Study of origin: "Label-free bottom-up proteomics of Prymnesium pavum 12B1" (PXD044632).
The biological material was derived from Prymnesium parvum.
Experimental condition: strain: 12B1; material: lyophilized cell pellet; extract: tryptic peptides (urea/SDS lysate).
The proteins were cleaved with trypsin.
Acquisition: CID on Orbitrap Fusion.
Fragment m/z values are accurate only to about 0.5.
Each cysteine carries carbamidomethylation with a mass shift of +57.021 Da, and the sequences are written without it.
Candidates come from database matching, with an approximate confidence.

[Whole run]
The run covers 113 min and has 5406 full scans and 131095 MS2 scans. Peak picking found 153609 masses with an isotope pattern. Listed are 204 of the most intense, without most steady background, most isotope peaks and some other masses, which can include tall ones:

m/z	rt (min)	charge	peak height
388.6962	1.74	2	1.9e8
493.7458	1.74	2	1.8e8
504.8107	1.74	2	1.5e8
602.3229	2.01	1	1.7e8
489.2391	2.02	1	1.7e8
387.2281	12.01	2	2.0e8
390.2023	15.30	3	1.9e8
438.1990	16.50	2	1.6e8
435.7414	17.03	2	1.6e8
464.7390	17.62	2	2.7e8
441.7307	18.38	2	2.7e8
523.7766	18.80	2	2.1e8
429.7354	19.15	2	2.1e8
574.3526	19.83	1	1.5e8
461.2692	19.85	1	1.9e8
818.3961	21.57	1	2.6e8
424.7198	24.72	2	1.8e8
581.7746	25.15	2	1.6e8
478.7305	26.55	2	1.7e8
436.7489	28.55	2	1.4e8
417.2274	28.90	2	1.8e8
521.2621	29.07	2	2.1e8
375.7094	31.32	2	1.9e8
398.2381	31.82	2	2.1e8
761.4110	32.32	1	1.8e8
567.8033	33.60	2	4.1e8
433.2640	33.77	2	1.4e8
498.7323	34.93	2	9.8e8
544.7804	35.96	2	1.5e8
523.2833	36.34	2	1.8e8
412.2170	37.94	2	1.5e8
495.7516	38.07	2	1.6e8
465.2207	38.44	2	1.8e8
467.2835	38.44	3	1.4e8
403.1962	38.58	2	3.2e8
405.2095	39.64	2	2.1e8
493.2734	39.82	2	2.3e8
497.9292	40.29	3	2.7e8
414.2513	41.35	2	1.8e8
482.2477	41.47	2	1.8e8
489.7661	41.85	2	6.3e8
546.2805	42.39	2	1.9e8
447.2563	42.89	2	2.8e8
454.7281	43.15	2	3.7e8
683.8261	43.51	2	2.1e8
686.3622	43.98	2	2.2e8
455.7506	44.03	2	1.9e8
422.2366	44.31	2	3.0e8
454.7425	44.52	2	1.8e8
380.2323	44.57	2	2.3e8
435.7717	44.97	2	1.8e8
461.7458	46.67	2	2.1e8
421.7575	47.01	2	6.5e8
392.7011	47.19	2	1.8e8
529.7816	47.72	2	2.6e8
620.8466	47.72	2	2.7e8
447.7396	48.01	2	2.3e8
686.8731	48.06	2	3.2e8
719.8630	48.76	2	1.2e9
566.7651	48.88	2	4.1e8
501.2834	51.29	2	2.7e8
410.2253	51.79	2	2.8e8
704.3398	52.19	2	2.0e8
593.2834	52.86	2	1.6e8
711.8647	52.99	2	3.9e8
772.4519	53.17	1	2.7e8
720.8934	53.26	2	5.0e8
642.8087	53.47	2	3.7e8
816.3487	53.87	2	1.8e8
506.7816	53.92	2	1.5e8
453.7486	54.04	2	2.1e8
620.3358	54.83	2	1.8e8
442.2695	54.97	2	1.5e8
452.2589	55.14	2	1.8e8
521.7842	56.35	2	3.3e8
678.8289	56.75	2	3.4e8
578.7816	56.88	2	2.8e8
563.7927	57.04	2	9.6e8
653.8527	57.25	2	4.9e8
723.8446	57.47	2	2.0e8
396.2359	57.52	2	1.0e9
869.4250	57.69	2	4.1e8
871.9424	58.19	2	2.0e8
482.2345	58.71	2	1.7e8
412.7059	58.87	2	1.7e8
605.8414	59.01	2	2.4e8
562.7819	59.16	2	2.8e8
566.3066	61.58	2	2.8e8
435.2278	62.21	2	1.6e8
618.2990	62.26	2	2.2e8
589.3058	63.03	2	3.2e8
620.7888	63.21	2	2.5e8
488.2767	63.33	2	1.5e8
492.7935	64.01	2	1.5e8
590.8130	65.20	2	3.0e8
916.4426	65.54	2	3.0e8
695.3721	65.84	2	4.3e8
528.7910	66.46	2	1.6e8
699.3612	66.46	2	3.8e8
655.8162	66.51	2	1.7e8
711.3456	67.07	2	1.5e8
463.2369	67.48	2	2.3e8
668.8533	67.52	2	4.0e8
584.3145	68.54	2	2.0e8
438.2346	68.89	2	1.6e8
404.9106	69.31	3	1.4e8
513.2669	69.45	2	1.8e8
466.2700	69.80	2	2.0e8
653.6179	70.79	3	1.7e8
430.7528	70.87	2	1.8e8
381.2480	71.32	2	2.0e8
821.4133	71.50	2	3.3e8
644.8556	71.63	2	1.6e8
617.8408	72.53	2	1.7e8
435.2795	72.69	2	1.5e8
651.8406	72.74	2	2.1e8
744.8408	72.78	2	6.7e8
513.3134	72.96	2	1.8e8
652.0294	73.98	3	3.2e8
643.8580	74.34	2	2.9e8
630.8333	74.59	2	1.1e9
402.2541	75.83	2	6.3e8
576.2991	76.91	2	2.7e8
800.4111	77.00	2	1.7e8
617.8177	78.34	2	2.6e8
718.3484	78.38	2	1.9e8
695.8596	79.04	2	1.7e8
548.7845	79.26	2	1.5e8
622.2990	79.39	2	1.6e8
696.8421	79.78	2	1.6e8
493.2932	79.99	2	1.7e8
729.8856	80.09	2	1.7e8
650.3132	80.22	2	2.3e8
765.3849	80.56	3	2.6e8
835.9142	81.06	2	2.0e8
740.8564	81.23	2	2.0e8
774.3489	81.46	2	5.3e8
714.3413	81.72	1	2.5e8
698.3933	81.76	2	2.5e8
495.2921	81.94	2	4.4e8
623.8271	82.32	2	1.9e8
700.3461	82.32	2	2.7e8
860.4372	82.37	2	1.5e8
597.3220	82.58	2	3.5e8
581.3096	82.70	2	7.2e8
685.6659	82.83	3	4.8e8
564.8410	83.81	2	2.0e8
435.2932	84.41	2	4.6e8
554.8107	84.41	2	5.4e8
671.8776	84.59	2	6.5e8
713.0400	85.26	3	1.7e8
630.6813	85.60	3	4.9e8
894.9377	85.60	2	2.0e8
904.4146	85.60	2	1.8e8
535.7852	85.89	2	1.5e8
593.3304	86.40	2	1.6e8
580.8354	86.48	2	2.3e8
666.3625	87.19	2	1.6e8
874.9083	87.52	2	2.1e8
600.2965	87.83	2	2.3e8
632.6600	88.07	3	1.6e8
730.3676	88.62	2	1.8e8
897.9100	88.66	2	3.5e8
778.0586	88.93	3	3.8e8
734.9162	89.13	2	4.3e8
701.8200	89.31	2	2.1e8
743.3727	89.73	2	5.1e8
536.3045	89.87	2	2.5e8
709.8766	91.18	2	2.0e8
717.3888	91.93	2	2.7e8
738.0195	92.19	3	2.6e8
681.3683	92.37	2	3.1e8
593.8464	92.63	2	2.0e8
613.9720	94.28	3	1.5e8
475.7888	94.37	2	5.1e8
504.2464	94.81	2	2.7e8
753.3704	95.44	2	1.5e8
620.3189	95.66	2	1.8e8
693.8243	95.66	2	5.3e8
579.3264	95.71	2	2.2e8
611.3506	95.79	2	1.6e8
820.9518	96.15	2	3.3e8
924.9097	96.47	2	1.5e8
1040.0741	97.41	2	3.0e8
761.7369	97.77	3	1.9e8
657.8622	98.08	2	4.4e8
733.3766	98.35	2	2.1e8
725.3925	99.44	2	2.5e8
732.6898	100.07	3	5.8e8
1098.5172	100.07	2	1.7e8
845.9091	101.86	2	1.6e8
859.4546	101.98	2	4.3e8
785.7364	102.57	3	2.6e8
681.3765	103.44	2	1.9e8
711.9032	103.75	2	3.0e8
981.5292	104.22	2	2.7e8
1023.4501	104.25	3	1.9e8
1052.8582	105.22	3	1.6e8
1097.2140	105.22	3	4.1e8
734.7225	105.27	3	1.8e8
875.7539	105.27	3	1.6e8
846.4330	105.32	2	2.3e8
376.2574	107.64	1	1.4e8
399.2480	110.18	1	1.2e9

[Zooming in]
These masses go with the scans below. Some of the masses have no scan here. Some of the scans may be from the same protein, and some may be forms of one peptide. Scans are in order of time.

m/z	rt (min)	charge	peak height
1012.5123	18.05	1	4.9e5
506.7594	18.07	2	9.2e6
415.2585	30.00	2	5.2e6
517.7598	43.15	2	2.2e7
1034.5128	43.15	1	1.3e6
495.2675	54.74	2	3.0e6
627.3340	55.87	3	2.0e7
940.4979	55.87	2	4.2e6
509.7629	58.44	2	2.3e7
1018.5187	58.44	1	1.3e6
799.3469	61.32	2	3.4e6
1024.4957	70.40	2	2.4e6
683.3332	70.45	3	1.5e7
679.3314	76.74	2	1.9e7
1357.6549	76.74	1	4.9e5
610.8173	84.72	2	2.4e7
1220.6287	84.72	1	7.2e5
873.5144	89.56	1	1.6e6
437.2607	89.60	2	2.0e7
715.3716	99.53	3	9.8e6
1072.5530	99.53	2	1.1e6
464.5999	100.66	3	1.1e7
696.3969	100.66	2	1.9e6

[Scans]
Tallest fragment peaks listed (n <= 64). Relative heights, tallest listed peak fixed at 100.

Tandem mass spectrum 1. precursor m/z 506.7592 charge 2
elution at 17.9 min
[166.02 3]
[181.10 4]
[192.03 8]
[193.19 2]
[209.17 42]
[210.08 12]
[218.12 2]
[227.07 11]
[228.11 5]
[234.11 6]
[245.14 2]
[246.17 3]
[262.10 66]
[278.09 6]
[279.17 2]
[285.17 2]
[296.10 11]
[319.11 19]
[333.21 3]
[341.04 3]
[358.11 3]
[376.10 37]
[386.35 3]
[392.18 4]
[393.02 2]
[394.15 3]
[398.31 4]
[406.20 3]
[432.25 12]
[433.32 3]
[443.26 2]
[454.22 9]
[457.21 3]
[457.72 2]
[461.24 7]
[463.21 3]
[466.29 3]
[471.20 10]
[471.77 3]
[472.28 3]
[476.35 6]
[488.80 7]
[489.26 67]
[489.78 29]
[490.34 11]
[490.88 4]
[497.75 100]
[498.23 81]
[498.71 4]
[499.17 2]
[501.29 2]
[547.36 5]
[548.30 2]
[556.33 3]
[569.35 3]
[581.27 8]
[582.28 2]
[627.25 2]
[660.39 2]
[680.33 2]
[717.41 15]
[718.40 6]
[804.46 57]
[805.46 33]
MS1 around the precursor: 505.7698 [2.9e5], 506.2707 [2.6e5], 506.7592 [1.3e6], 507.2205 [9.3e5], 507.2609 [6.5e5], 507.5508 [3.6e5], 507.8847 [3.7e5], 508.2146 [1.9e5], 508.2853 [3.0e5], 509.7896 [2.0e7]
Ranking: {"AHSGLDVASR": "near certain, 99%"}
Source protein: Acetyl-CoA carboxylase (AB1Y20_014521, A0AB34IBJ9)
Annotation: 497.75 [prec-H2O++], 262.10 [y2], 804.46 [y8], 209.17 [b2], 376.10 [b8++], 805.46 [y8 isotope], 717.41 [y7], 432.25 [y4], 296.10 [b3], 471.20 [y9++], 192.03 [b2-NH3], 581.27 [b6], 278.09 [b3-H2O], 718.40 [y7 isotope], 547.36 [y5], 181.10 [a2], 333.21 [y3], 466.29 [b5], 433.32 [y4 isotope], 582.28 [b6 isotope], 660.39 [y6], 245.14 [y2-NH3], 548.30 [y5 isotope], 680.33 [b7]

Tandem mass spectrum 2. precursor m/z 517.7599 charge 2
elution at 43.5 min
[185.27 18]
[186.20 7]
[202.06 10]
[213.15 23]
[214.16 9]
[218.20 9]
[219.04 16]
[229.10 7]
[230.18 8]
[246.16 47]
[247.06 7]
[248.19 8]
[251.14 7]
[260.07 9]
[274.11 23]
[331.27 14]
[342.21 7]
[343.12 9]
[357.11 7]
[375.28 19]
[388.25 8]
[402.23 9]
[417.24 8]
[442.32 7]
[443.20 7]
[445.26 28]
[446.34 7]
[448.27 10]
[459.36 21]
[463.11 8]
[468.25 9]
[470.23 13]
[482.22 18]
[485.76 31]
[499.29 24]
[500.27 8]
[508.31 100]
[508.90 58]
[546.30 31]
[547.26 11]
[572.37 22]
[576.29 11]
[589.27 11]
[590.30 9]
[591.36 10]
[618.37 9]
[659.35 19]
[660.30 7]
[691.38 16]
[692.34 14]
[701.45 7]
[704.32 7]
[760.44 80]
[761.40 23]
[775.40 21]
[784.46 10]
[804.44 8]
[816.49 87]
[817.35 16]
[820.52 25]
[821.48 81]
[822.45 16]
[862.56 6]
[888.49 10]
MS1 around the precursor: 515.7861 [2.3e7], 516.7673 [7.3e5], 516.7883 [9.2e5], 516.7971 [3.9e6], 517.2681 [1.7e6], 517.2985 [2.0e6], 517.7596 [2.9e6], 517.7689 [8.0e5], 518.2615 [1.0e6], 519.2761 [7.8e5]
Ranking: {"AM[Oxidation]DELQLAK": "near certain, 99%"}
Source protein: Acetyl-CoA carboxylase (AB1Y20_014521, A0AB34IBJ9)
Annotation: 508.31 [prec-H2O++], 816.49 [y7], 572.37 [y5], 459.36 [y4], 482.22 [y8++], 219.04 [b2], 331.27 [y3], 576.29 [b5], 888.49 [b8], 218.20 [y2], 230.18 [y4++], 463.11 [b4], 704.32 [b6], 342.21 [y6-H2O++], 442.32 [y4-NH3], 701.45 [y6]

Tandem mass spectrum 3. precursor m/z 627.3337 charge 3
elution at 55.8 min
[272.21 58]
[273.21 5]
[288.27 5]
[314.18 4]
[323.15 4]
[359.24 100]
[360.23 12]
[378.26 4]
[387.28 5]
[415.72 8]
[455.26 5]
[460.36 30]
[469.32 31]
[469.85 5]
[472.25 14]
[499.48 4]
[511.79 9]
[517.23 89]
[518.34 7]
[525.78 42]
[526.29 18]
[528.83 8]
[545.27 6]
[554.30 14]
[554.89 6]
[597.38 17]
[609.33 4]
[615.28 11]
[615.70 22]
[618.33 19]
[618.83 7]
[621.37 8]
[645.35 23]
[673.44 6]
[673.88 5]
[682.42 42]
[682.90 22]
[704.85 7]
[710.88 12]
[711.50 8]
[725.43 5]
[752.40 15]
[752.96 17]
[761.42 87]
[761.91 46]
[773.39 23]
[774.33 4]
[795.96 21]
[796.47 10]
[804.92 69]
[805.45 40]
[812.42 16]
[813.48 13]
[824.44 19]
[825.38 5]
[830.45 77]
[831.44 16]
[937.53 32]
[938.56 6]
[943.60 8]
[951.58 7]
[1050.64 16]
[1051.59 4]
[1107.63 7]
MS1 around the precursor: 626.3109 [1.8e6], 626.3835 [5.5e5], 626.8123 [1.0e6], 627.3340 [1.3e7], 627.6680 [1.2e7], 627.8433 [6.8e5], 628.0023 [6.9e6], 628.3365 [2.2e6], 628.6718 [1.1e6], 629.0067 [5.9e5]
Ranking: {"SISHNSVVLLGQQGTSPR": "near certain, 99%"}
Source protein: Acetyl-CoA carboxylase (AB1Y20_014521, A0AB34IBJ9)
Annotation: 359.24 [y3], 517.23 [y5], 761.42 [b15++], 830.45 [y8], 804.92 [b16++], 272.21 [y2], 682.42 [b13++], 525.78 [b10++], 937.53 [b9], 469.32 [b9++], 460.36 [y4], 645.35 [y6], 773.39 [y7], 795.96 [b16-H2O++], 824.44 [b8], 618.33 [b12++], 831.44 [y8 isotope], 1050.64 [b10], 812.42 [y8-H2O], 752.40 [b15-H2O++], 472.25 [y9++], 554.30 [b11++], 710.88 [b14++], 360.23 [y3 isotope], 621.37 [prec-H2O+++], 943.60 [y9], 415.72 [y8++], 528.83 [y10++], 518.34 [y5 isotope], 1107.63 [b11], 938.56 [b9 isotope], 673.44 [b13-H2O++], 825.38 [b8 isotope], 288.27 [b3], 387.28 [y7++], 725.43 [b7], 774.33 [y7 isotope], 323.15 [y6++], 1051.59 [b10 isotope]

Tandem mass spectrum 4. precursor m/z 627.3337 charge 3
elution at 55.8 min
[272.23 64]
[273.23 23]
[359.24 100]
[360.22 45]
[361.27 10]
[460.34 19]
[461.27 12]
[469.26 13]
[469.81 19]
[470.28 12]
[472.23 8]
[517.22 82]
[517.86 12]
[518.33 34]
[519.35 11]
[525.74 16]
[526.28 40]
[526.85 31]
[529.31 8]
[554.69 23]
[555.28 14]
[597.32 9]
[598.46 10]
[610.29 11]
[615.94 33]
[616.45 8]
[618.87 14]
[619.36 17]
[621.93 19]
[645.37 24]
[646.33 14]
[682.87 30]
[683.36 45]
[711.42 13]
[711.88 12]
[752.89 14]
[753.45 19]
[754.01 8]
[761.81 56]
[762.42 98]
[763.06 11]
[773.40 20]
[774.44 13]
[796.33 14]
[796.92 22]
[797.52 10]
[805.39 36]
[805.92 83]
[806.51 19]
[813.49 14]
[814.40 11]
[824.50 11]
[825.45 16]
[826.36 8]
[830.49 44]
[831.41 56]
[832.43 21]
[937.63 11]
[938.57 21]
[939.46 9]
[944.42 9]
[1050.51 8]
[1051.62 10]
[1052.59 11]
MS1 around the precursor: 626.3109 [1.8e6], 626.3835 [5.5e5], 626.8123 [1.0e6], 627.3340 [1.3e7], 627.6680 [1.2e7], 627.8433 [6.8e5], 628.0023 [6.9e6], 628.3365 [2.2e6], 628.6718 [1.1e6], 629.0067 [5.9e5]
Same precursor as scan 3 and at about the same time. The peaks in common include that scan's y2, y3, y4, y5, y6, y7, y8 and y9++.
Ranking: {"SISHNSVVLLGQQGTSPR": "near certain, 99%"}
Source protein: Acetyl-CoA carboxylase (AB1Y20_014521, A0AB34IBJ9)
Annotation: 359.24 [y3], 517.22 [y5], 272.23 [y2], 761.81 [b15++], 830.49 [y8], 526.28 [b10++], 805.39 [b16++], 682.87 [b13++], 645.37 [y6], 796.92 [y15++], 773.40 [y7], 460.34 [y4], 469.26 [b9++], 937.63 [b9], 824.50 [b8], 472.23 [y9++]

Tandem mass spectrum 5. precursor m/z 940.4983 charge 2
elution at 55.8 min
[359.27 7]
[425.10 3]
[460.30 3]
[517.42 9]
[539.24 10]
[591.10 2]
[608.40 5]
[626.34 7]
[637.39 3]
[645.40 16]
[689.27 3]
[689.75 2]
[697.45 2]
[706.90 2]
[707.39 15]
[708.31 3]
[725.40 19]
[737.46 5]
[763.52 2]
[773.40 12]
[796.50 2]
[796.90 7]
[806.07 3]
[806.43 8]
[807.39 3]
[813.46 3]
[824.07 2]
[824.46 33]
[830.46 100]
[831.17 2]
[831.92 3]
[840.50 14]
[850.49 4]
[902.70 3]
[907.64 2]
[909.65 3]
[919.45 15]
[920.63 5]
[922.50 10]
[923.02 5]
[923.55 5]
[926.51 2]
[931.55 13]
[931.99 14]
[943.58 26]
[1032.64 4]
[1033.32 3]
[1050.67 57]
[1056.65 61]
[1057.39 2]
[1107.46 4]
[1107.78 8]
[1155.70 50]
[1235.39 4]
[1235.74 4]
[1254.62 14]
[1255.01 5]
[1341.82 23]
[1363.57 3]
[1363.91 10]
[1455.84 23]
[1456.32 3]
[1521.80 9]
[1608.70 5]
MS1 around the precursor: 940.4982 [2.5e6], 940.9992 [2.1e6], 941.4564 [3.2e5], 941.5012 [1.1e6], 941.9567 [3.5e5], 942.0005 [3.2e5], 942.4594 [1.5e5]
Same neutral mass as scan 3, at another charge and at about the same time. Recurring here: scan 3's b11, y3, y4, y5, y6, y7, y8 and y9.
Ranking: {"SISHNSVVLLGQQGTSPR": "near certain, 99%"}
Source protein: Acetyl-CoA carboxylase (AB1Y20_014521, A0AB34IBJ9)
Annotation: 830.46 [y8], 1056.65 [y10], 1050.67 [b10], 1155.70 [y11], 824.46 [b8], 943.58 [y9], 1341.82 [y13], 1455.84 [y14], 725.40 [b7], 645.40 [y6], 707.39 [b7-H2O], 919.45 [b9-H2O], 1254.62 [y12], 840.50 [y16++], 931.55 [prec-H2O++], 773.40 [y7], 1363.91 [b13], 539.24 [b5], 517.42 [y5], 1521.80 [b15], 1107.78 [b11], 806.43 [b8-H2O], 359.27 [y3], 626.34 [b6], 608.40 [b6-H2O], 1032.64 [b10-H2O], 1235.74 [b12], 460.30 [y4], 813.46 [y8-NH3], 909.65 [a9], 926.51 [y9-NH3], 697.45 [a7], 796.50 [a8]

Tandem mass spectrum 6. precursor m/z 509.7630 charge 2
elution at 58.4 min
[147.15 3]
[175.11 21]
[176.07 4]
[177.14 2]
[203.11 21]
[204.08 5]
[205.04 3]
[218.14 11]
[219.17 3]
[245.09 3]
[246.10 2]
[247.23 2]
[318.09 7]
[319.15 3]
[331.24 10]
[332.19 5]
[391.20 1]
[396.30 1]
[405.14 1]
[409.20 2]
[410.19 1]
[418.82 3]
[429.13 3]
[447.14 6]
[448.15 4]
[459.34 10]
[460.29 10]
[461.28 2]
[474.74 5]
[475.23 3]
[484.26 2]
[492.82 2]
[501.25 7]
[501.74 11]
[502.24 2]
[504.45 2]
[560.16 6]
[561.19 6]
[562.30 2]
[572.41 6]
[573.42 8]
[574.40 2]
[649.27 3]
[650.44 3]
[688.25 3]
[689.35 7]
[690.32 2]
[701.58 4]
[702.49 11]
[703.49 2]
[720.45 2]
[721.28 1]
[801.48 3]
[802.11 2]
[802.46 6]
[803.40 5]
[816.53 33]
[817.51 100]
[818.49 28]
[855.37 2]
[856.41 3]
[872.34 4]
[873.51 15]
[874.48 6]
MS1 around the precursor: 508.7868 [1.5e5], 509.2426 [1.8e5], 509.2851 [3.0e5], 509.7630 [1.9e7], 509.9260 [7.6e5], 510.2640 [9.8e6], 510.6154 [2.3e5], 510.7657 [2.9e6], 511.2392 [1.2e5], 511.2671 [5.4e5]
Relative to scan 2, the neutral mass is about 15.99 Da lighter. Shared peaks include scan 2's y2, y3, y4, y5 and y7. Shifted by that mass: scan 2's b2 to 203.11, b4 to 447.14, b5 to 560.16, b6 to 688.25, b8 to 872.34.
Ranking: {"AMDELQLAK": "near certain, 99%"}
Source protein: Acetyl-CoA carboxylase (AB1Y20_014521, A0AB34IBJ9)
Annotation: 816.53 [y7], 203.11 [b2], 175.11 [a2], 501.74 [prec-NH3++], 218.14 [y2], 459.34 [y4], 331.24 [y3], 318.09 [b3], 572.41 [y5], 560.16 [b5], 447.14 [b4], 872.34 [b8], 147.15 [y1], 801.48 [b7], 688.25 [b6], 429.13 [b4-H2O], 855.37 [b8-NH3]

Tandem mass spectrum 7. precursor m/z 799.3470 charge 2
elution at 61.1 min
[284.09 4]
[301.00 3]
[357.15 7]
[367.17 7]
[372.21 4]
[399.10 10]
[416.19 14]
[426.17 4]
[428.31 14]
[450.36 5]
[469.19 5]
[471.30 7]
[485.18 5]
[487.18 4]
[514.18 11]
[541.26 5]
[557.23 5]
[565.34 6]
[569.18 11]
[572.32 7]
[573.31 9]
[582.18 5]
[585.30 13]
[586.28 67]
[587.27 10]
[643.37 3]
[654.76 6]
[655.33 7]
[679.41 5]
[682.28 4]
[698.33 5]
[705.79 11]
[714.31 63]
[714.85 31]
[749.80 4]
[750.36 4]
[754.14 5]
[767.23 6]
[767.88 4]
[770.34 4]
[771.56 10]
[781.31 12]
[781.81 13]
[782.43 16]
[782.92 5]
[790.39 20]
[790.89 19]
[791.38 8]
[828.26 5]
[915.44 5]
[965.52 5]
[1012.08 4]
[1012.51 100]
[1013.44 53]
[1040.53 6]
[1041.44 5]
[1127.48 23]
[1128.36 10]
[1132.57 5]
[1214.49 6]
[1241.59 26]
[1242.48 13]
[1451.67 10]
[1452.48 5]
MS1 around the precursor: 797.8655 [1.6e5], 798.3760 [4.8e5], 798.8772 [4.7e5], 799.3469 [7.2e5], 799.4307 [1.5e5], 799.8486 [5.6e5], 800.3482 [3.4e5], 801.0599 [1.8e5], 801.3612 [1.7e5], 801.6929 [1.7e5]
Ranking: {"VAWNDPSNEAM[Oxidation]GYK": "near certain, 99%"}
Source protein: Acetyl-CoA carboxylase (AB1Y20_014521, A0AB34IBJ9)
Annotation: 1012.51 [y9], 586.28 [b5], 714.31 [y6], 1241.59 [y11], 1127.48 [y10], 790.39 [prec-H2O++], 1242.48 [y11 isotope], 585.30 [y5], 514.18 [y4], 569.18 [b5-NH3], 587.27 [b5 isotope], 1128.36 [y10 isotope], 1451.67 [b13], 655.33 [a6], 471.30 [b4], 357.15 [b3], 367.17 [y3], 1214.49 [b11-NH3], 828.26 [y7], 915.44 [y8], 1452.48 [b13 isotope], 770.34 [b7], 749.80 [y13++]

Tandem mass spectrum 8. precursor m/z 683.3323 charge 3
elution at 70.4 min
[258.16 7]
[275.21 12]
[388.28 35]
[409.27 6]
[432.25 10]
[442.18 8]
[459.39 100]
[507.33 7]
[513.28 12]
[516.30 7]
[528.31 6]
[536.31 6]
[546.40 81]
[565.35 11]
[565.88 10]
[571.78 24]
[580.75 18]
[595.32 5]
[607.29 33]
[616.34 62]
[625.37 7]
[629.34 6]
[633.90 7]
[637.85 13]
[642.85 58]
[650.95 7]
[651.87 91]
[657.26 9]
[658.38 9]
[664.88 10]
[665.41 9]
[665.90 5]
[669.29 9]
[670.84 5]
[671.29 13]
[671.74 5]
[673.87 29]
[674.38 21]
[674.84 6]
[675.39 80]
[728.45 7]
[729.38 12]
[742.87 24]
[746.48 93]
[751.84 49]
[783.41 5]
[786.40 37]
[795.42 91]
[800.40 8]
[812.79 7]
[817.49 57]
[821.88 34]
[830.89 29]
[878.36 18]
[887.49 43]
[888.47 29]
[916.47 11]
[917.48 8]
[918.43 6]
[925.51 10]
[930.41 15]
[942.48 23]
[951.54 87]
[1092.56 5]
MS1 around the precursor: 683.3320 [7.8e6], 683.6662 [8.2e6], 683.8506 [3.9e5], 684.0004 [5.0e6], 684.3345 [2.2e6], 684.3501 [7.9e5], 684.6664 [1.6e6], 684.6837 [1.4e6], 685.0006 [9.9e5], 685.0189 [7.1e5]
Ranking: {"GITHSESFATEAAAESALQK": "near certain, 99%"}
Source protein: Acetyl-CoA carboxylase (AB1Y20_014521, A0AB34IBJ9)
Annotation: 459.39 [y4], 746.48 [y7], 795.42 [b16++], 651.87 [b13++], 951.54 [b19++], 546.40 [y5], 675.39 [y6], 616.34 [b12++], 642.85 [b13-H2O++], 817.49 [y8], 751.84 [b15++], 887.49 [b18++], 786.40 [b16-H2O++], 388.28 [y3], 821.88 [b17-H2O++], 607.29 [b6-H2O or b12-H2O++], 830.89 [b17++], 571.78 [b11-H2O++], 742.87 [b15-H2O++], 942.48 [b19-H2O++], 878.36 [b18-H2O++], 580.75 [b11++], 930.41 [b9], 729.38 [y7-NH3], 275.21 [y2], 669.29 [y13++], 800.40 [y8-NH3], 507.33 [b10-H2O++], 258.16 [y2-NH3], 728.45 [y7-H2O], 516.30 [b10++], 625.37 [b6], 409.27 [b4], 528.31 [y5-H2O], 595.32 [y12++]

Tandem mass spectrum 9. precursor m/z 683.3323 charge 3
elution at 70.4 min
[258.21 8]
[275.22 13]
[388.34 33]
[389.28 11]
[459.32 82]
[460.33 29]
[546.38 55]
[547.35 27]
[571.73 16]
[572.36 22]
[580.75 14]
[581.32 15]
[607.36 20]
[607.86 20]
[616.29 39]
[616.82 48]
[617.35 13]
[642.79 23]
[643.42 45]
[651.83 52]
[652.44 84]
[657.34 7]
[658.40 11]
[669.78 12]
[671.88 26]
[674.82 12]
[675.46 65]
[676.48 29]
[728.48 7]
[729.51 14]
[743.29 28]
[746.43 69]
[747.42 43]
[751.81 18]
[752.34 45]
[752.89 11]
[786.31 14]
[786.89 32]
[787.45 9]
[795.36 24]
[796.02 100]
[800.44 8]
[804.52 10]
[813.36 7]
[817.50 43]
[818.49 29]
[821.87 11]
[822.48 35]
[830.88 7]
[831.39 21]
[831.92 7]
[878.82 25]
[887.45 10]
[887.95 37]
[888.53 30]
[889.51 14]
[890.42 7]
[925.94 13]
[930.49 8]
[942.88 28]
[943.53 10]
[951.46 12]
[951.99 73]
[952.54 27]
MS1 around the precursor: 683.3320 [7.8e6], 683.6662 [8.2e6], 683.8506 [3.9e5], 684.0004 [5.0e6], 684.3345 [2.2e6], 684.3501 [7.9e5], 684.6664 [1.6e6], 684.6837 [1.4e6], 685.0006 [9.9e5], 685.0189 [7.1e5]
Same precursor as scan 8 and at about the same time. Recurring here: scan 8's b19++, y2, y3, y4, y5, y6, y7 and y8.
Ranking: {"GITHSESFATEAAAESALQK": "near certain, 99%"}
Source protein: Acetyl-CoA carboxylase (AB1Y20_014521, A0AB34IBJ9)
Annotation: 459.32 [y4], 746.43 [y7], 675.46 [y6], 546.38 [y5], 651.83 [b13++], 752.34 [b15++], 817.50 [y8], 747.42 [y7 isotope], 616.29 [b12++], 388.34 [y3], 888.53 [y9], 676.48 [y6 isotope], 818.49 [y8 isotope], 460.33 [y4 isotope], 547.35 [y5 isotope], 795.36 [b16++], 607.36 [b6-H2O or b12-H2O++], 889.51 [y9 isotope], 580.75 [b11++], 275.22 [y2], 951.46 [b19++], 658.40 [y6-NH3], 389.28 [y3 isotope], 821.87 [b17-H2O++], 887.45 [b18++], 258.21 [y2-NH3], 930.49 [b9], 800.44 [y8-NH3], 657.34 [y6-H2O], 830.88 [b17++], 728.48 [y7-H2O]

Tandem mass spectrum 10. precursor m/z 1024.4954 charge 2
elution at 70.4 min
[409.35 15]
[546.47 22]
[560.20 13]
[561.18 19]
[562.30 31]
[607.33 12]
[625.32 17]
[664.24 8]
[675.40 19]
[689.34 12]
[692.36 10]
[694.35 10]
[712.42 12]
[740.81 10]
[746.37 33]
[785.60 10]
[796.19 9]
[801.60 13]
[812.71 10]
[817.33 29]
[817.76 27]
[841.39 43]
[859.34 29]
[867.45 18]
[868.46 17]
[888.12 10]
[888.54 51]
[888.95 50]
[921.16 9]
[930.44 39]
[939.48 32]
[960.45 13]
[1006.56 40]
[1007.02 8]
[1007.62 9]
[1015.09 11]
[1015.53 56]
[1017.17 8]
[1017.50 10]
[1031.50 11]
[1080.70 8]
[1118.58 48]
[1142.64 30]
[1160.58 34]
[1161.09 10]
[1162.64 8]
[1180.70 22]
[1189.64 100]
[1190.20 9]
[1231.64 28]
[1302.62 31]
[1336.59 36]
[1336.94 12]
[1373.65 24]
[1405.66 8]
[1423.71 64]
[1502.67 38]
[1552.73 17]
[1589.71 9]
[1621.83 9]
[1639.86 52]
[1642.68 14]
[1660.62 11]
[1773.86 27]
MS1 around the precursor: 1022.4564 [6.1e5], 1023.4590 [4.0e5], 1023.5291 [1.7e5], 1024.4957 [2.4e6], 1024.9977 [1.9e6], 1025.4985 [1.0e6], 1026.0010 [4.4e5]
The same neutral mass as scan 8, at another charge and at about the same time. The peaks in common include that scan's b4, b6, b9, y5, y6, y7 and y8.
Ranking: {"GITHSESFATEAAAESALQK": "near certain, 99%"}
Source protein: Acetyl-CoA carboxylase (AB1Y20_014521, A0AB34IBJ9)
Annotation: 1189.64 [y12], 1423.71 [y14], 1015.53 [prec-H2O++], 1639.86 [y16], 888.54 [y9], 888.95 [y17++], 1118.58 [y11], 841.39 [b8-H2O], 930.44 [b9], 1502.67 [b15], 1336.59 [y13], 1160.58 [b11], 746.37 [y7], 939.48 [y18++], 1302.62 [b13], 859.34 [b8], 817.33 [y8], 1231.64 [b12], 1773.86 [b18], 1373.65 [b14], 546.47 [y5], 675.40 [y6], 625.32 [b6], 1552.73 [y15], 409.35 [b4], 1642.68 [b17-H2O], 712.42 [b7 or y14++], 607.33 [b6-H2O], 1660.62 [b17], 1031.50 [b10], 694.35 [b7-H2O], 1017.50 [y10], 1621.83 [y16-H2O], 1589.71 [b16]

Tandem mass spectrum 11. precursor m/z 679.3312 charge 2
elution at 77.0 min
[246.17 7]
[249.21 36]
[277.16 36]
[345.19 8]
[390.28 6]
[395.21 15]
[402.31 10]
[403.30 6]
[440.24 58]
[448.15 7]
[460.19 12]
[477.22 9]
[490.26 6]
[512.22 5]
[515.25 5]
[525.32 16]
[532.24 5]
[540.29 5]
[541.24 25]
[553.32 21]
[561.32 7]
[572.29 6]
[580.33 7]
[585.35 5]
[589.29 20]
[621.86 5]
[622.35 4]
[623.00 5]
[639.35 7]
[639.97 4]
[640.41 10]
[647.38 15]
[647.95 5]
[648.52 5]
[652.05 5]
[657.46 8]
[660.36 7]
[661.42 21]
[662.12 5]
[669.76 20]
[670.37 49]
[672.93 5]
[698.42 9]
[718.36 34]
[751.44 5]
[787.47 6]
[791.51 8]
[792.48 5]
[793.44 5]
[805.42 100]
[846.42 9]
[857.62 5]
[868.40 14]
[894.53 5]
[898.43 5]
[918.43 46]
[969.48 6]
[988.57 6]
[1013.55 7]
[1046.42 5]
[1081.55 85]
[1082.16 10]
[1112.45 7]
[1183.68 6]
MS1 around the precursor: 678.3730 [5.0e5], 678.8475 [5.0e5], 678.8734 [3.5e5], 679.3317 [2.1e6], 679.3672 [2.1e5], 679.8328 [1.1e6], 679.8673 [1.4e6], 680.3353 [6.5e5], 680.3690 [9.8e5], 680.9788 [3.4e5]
Ranking: {"YLYLSEEDVAR": "near certain, 99%"}
Source protein: Acetyl-CoA carboxylase (AB1Y20_014521, A0AB34IBJ9)
Annotation: 805.42 [y7], 1081.55 [y9], 440.24 [b3], 670.37 [prec-H2O++], 918.43 [y8], 249.21 [a2], 277.16 [b2], 718.36 [y6], 541.24 [y9++], 553.32 [b4], 589.29 [y5], 525.32 [a4], 460.19 [y4], 640.41 [b5], 345.19 [y3], 246.17 [y2], 1112.45 [b9], 1013.55 [b8], 1183.68 [b10], 572.29 [y5-NH3], 898.43 [b7], 751.44 [b6-H2O], 622.35 [b5-H2O]

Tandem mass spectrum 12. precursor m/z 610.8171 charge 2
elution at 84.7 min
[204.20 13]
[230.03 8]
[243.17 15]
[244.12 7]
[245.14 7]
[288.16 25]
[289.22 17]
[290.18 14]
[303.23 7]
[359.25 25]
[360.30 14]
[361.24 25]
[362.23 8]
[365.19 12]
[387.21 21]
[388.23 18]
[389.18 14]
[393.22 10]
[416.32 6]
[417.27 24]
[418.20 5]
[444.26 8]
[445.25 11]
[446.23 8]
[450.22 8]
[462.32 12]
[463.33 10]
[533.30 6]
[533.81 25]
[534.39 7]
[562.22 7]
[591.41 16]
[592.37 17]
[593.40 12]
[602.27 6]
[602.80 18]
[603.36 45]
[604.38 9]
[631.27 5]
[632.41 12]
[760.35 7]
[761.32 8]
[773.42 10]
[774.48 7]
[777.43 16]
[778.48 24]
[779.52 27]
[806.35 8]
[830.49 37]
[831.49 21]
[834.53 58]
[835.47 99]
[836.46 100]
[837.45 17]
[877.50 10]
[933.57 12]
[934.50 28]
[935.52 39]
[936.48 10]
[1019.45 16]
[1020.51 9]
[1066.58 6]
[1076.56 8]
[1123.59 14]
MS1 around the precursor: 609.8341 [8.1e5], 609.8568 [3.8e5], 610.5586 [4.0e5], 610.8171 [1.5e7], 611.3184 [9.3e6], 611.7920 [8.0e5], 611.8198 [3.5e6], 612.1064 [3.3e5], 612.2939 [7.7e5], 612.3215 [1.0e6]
Ranking: {"VGMVGWETTLK": "near certain, 99%"}
Source protein: Acetyl-CoA carboxylase (AB1Y20_014521, A0AB34IBJ9)
Annotation: 834.53 [y7], 288.16 [b3], 359.25 [a4], 361.24 [y3], 387.21 [b4], 777.43 [y6], 591.41 [y5], 243.17 [y2-NH3], 462.32 [y4], 933.57 [y8], 445.25 [y4-NH3], 444.26 [b5], 362.23 [y3 isotope], 760.35 [y6-NH3], 416.32 [a5]

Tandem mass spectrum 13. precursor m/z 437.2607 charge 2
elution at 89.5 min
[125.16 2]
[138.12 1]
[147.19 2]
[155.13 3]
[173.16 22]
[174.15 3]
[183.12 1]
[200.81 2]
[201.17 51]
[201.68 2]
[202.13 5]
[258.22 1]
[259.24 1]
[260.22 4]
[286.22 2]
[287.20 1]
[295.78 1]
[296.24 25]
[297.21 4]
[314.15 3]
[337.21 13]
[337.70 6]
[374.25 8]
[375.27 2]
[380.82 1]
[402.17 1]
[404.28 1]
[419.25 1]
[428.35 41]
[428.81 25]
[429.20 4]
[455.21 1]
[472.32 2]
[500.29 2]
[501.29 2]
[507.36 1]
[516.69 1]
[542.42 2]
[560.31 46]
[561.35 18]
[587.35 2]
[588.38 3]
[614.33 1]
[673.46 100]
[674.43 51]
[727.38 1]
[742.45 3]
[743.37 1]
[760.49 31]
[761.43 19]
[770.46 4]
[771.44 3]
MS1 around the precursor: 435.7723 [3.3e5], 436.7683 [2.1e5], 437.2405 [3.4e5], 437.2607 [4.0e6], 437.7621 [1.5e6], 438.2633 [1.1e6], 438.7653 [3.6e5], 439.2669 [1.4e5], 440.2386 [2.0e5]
Ranking: {"LSLWNLK": "near certain, 99%"}
Source protein: Acetyl-CoA carboxylase (AB1Y20_014521, A0AB34IBJ9)
Annotation: 673.46 [y5], 201.17 [b2], 674.43 [y5 isotope], 560.31 [y4], 428.35 [prec-H2O++], 760.49 [y6], 296.24 [b3-H2O], 173.16 [a2], 761.43 [y6 isotope], 561.35 [y4 isotope], 337.21 [y5++], 374.25 [y3], 260.22 [y2], 314.15 [b3], 742.45 [y6-H2O], 147.19 [y1], 500.29 [b4], 375.27 [y3 isotope], 743.37 [y6-H2O isotope]

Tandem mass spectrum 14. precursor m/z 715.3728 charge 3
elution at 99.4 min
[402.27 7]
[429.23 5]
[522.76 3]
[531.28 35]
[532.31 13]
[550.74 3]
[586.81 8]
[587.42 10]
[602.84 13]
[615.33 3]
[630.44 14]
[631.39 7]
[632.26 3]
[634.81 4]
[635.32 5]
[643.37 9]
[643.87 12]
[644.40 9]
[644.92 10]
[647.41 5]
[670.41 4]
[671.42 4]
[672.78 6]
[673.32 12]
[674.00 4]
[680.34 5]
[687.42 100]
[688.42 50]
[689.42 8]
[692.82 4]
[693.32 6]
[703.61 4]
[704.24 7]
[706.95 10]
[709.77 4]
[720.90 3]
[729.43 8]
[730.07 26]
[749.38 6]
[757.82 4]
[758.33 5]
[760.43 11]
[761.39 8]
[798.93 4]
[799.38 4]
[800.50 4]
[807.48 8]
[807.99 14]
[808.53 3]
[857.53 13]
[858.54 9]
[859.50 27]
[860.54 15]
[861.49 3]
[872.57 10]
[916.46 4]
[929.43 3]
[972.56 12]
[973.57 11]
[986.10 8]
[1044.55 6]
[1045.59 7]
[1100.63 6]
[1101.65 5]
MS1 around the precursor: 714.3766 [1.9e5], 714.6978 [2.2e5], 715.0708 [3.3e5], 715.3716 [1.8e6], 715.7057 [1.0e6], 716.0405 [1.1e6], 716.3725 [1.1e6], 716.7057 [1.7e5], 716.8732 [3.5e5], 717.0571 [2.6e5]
Ranking: {"FRLDDIVGQQDGIGVENLR": "near certain, 99%"}
Source protein: Acetyl-CoA carboxylase (AB1Y20_014521, A0AB34IBJ9)
Annotation: 687.42 [y6], 688.42 [y6 isotope], 531.28 [y4], 859.50 [b7], 860.54 [b7 isotope], 630.44 [y5], 857.53 [y8], 972.56 [y9], 673.32 [b12++], 760.43 [b6], 643.37 [y12++], 729.43 [b13++], 586.81 [b10++], 402.27 [y3], 631.39 [y5 isotope], 1100.63 [y10], 1044.55 [b9], 1101.65 [y10 isotope], 647.41 [b5], 800.50 [y7], 916.46 [b8], 670.41 [y6-NH3]

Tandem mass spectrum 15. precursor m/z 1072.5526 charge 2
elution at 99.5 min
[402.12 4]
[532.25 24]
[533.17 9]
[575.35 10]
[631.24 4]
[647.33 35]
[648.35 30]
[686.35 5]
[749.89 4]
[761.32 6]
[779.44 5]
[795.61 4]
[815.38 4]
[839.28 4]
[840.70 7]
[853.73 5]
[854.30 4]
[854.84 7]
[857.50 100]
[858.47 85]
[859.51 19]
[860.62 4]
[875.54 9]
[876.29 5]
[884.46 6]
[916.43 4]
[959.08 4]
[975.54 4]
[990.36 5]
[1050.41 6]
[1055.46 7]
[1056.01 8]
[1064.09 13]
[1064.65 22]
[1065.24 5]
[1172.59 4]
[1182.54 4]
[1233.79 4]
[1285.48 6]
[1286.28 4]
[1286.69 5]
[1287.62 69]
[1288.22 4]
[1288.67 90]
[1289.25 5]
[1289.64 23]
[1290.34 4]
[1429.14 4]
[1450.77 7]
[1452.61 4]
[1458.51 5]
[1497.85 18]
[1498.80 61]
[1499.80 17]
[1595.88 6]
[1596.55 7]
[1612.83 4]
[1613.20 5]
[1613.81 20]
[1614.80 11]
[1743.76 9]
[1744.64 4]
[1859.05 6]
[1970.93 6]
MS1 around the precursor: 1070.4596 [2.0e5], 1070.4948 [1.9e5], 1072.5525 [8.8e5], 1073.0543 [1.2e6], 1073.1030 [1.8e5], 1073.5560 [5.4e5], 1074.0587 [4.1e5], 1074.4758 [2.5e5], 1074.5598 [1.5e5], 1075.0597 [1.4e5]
The same neutral mass as scan 14, in a different charge state and at about the same time. Shared peaks include scan 14's b5, b7, b8, y3 and y8.
Ranking: {"FRLDDIVGQQDGIGVENLR": "very likely, 90%"}
Source protein: Acetyl-CoA carboxylase (AB1Y20_014521, A0AB34IBJ9)
Annotation: 857.50 [y8], 1287.62 [b11], 647.33 [b5], 532.25 [b4], 1613.81 [b15], 859.51 [b7], 1497.85 [y14], 1614.80 [b15 isotope], 533.17 [b4 isotope], 1612.83 [y15], 916.43 [b8], 860.62 [b7 isotope], 402.12 [y3], 1172.59 [b10]

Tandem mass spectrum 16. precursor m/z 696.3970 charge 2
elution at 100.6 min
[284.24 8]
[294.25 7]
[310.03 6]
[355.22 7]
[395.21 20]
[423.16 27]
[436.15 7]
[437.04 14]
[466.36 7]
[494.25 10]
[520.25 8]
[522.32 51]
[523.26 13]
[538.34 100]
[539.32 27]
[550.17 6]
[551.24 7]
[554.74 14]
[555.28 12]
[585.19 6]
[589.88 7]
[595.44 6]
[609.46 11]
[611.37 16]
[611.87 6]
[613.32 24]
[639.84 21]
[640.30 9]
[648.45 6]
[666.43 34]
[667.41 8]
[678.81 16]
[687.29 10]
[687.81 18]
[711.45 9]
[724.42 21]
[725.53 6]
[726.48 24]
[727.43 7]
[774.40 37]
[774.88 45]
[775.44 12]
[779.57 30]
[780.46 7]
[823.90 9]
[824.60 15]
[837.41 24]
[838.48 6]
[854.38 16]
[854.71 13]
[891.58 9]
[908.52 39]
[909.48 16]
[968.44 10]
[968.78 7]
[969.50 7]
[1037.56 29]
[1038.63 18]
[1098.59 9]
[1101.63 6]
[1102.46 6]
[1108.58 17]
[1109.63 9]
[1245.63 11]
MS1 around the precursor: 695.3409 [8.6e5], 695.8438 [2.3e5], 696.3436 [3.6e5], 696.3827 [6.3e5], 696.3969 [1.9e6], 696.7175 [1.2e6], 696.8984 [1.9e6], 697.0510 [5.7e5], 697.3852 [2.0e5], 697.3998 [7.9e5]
Ranking: {"IGLAEELKPFFK": "near certain, 99%"}
Source protein: Acetyl-CoA carboxylase (AB1Y20_014521, A0AB34IBJ9)
Annotation: 538.34 [y4], 908.52 [y7], 666.43 [y5], 779.57 [y6], 1037.56 [y8], 539.32 [y4 isotope], 423.16 [y3-H2O], 837.41 [b8-NH3], 613.32 [b6], 726.48 [b7], 639.84 [y11++], 1038.63 [y8 isotope], 1108.58 [y9], 854.38 [b8], 909.48 [y7 isotope], 611.37 [y10++], 554.74 [y9++], 1245.63 [b11], 687.29 [prec-H2O++], 1098.59 [b10], 1109.63 [y9 isotope], 520.25 [y4-H2O], 284.24 [b3], 667.41 [y5 isotope], 780.46 [y6 isotope], 466.36 [b5-H2O], 294.25 [y2], 727.43 [b7 isotope], 355.22 [b4], 595.44 [b6-H2O], 648.45 [y5-H2O], 838.48 [b8-NH3 isotope]

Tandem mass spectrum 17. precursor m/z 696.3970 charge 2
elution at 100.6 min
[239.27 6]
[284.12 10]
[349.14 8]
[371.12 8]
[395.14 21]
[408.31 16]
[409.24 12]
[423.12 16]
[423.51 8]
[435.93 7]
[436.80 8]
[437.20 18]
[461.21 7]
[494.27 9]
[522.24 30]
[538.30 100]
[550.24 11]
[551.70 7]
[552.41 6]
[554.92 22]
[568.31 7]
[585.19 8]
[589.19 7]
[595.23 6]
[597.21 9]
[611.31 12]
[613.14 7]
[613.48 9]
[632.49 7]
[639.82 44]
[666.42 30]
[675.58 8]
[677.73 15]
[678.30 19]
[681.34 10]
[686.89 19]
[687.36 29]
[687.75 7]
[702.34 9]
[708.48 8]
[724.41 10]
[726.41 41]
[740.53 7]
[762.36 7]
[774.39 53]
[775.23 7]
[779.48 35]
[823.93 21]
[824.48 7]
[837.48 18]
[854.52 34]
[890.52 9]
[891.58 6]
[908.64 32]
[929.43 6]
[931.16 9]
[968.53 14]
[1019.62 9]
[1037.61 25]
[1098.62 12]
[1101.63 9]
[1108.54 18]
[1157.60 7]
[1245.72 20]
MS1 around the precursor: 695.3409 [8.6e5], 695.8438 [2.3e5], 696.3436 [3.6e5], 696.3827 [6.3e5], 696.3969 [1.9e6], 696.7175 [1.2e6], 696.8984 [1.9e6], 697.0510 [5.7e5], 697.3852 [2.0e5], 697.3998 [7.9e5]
The same precursor as scan 16 and at about the same time. Recurring here: scan 16's y5, y6, y7, y8, y9, y9++, y10++ and y11++.
Ranking: {"IGLAEELKPFFK": "near certain, 99%"}
Source protein: Acetyl-CoA carboxylase (AB1Y20_014521, A0AB34IBJ9)
Annotation: 538.30 [y4], 639.82 [y11++], 726.41 [b7], 779.48 [y6], 854.52 [b8], 908.64 [y7], 666.42 [y5], 687.36 [prec-H2O++], 1037.61 [y8], 554.92 [y9++], 1245.72 [b11], 1108.54 [y9], 837.48 [b8-NH3], 611.31 [y10++], 1098.62 [b10], 284.12 [b3], 613.48 [b6], 890.52 [y7-H2O], 1019.62 [y8-H2O], 708.48 [b7-H2O], 595.23 [b6-H2O]

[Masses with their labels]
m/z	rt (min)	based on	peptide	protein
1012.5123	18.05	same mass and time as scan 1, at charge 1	AHSGLDVASR	Acetyl-CoA carboxylase (A0AB34IBJ9)
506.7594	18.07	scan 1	AHSGLDVASR	Acetyl-CoA carboxylase (A0AB34IBJ9)
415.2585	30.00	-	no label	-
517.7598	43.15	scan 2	AM[Oxidation]DELQLAK	Acetyl-CoA carboxylase (A0AB34IBJ9)
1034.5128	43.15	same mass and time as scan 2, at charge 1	AM[Oxidation]DELQLAK	Acetyl-CoA carboxylase (A0AB34IBJ9)
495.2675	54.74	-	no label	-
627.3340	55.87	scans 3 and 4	SISHNSVVLLGQQGTSPR	Acetyl-CoA carboxylase (A0AB34IBJ9)
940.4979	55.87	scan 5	SISHNSVVLLGQQGTSPR	Acetyl-CoA carboxylase (A0AB34IBJ9)
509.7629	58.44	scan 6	AMDELQLAK	Acetyl-CoA carboxylase (A0AB34IBJ9)
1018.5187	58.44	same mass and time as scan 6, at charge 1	AMDELQLAK	Acetyl-CoA carboxylase (A0AB34IBJ9)
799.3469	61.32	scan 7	VAWNDPSNEAM[Oxidation]GYK	Acetyl-CoA carboxylase (A0AB34IBJ9)
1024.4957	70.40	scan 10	GITHSESFATEAAAESALQK	Acetyl-CoA carboxylase (A0AB34IBJ9)
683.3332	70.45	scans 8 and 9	GITHSESFATEAAAESALQK	Acetyl-CoA carboxylase (A0AB34IBJ9)
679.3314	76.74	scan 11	YLYLSEEDVAR	Acetyl-CoA carboxylase (A0AB34IBJ9)
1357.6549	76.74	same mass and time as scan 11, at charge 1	YLYLSEEDVAR	Acetyl-CoA carboxylase (A0AB34IBJ9)
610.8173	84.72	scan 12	VGMVGWETTLK	Acetyl-CoA carboxylase (A0AB34IBJ9)
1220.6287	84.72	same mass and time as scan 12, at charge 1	VGMVGWETTLK	Acetyl-CoA carboxylase (A0AB34IBJ9)
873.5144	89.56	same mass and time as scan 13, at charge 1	LSLWNLK	Acetyl-CoA carboxylase (A0AB34IBJ9)
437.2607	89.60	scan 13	LSLWNLK	Acetyl-CoA carboxylase (A0AB34IBJ9)
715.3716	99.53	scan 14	FRLDDIVGQQDGIGVENLR	Acetyl-CoA carboxylase (A0AB34IBJ9)
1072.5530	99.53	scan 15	FRLDDIVGQQDGIGVENLR	Acetyl-CoA carboxylase (A0AB34IBJ9)
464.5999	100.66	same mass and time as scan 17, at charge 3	IGLAEELKPFFK	Acetyl-CoA carboxylase (A0AB34IBJ9)
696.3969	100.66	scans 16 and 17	IGLAEELKPFFK	Acetyl-CoA carboxylase (A0AB34IBJ9)

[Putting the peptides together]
- Scans 1, 2, 3, 4, 5, 6, 7, 8, 9, 10, 11, 12, 13, 14, 15, 16 and 17: 10 peptides of Acetyl-CoA carboxylase (AB1Y20_014521, A0AB34IBJ9). These scans cover residues 1274-1280, 1284-1301, 1310-1338, 1397-1406, 1532-1542, 1599-1635 and 1654-1672 of its 2184 residues.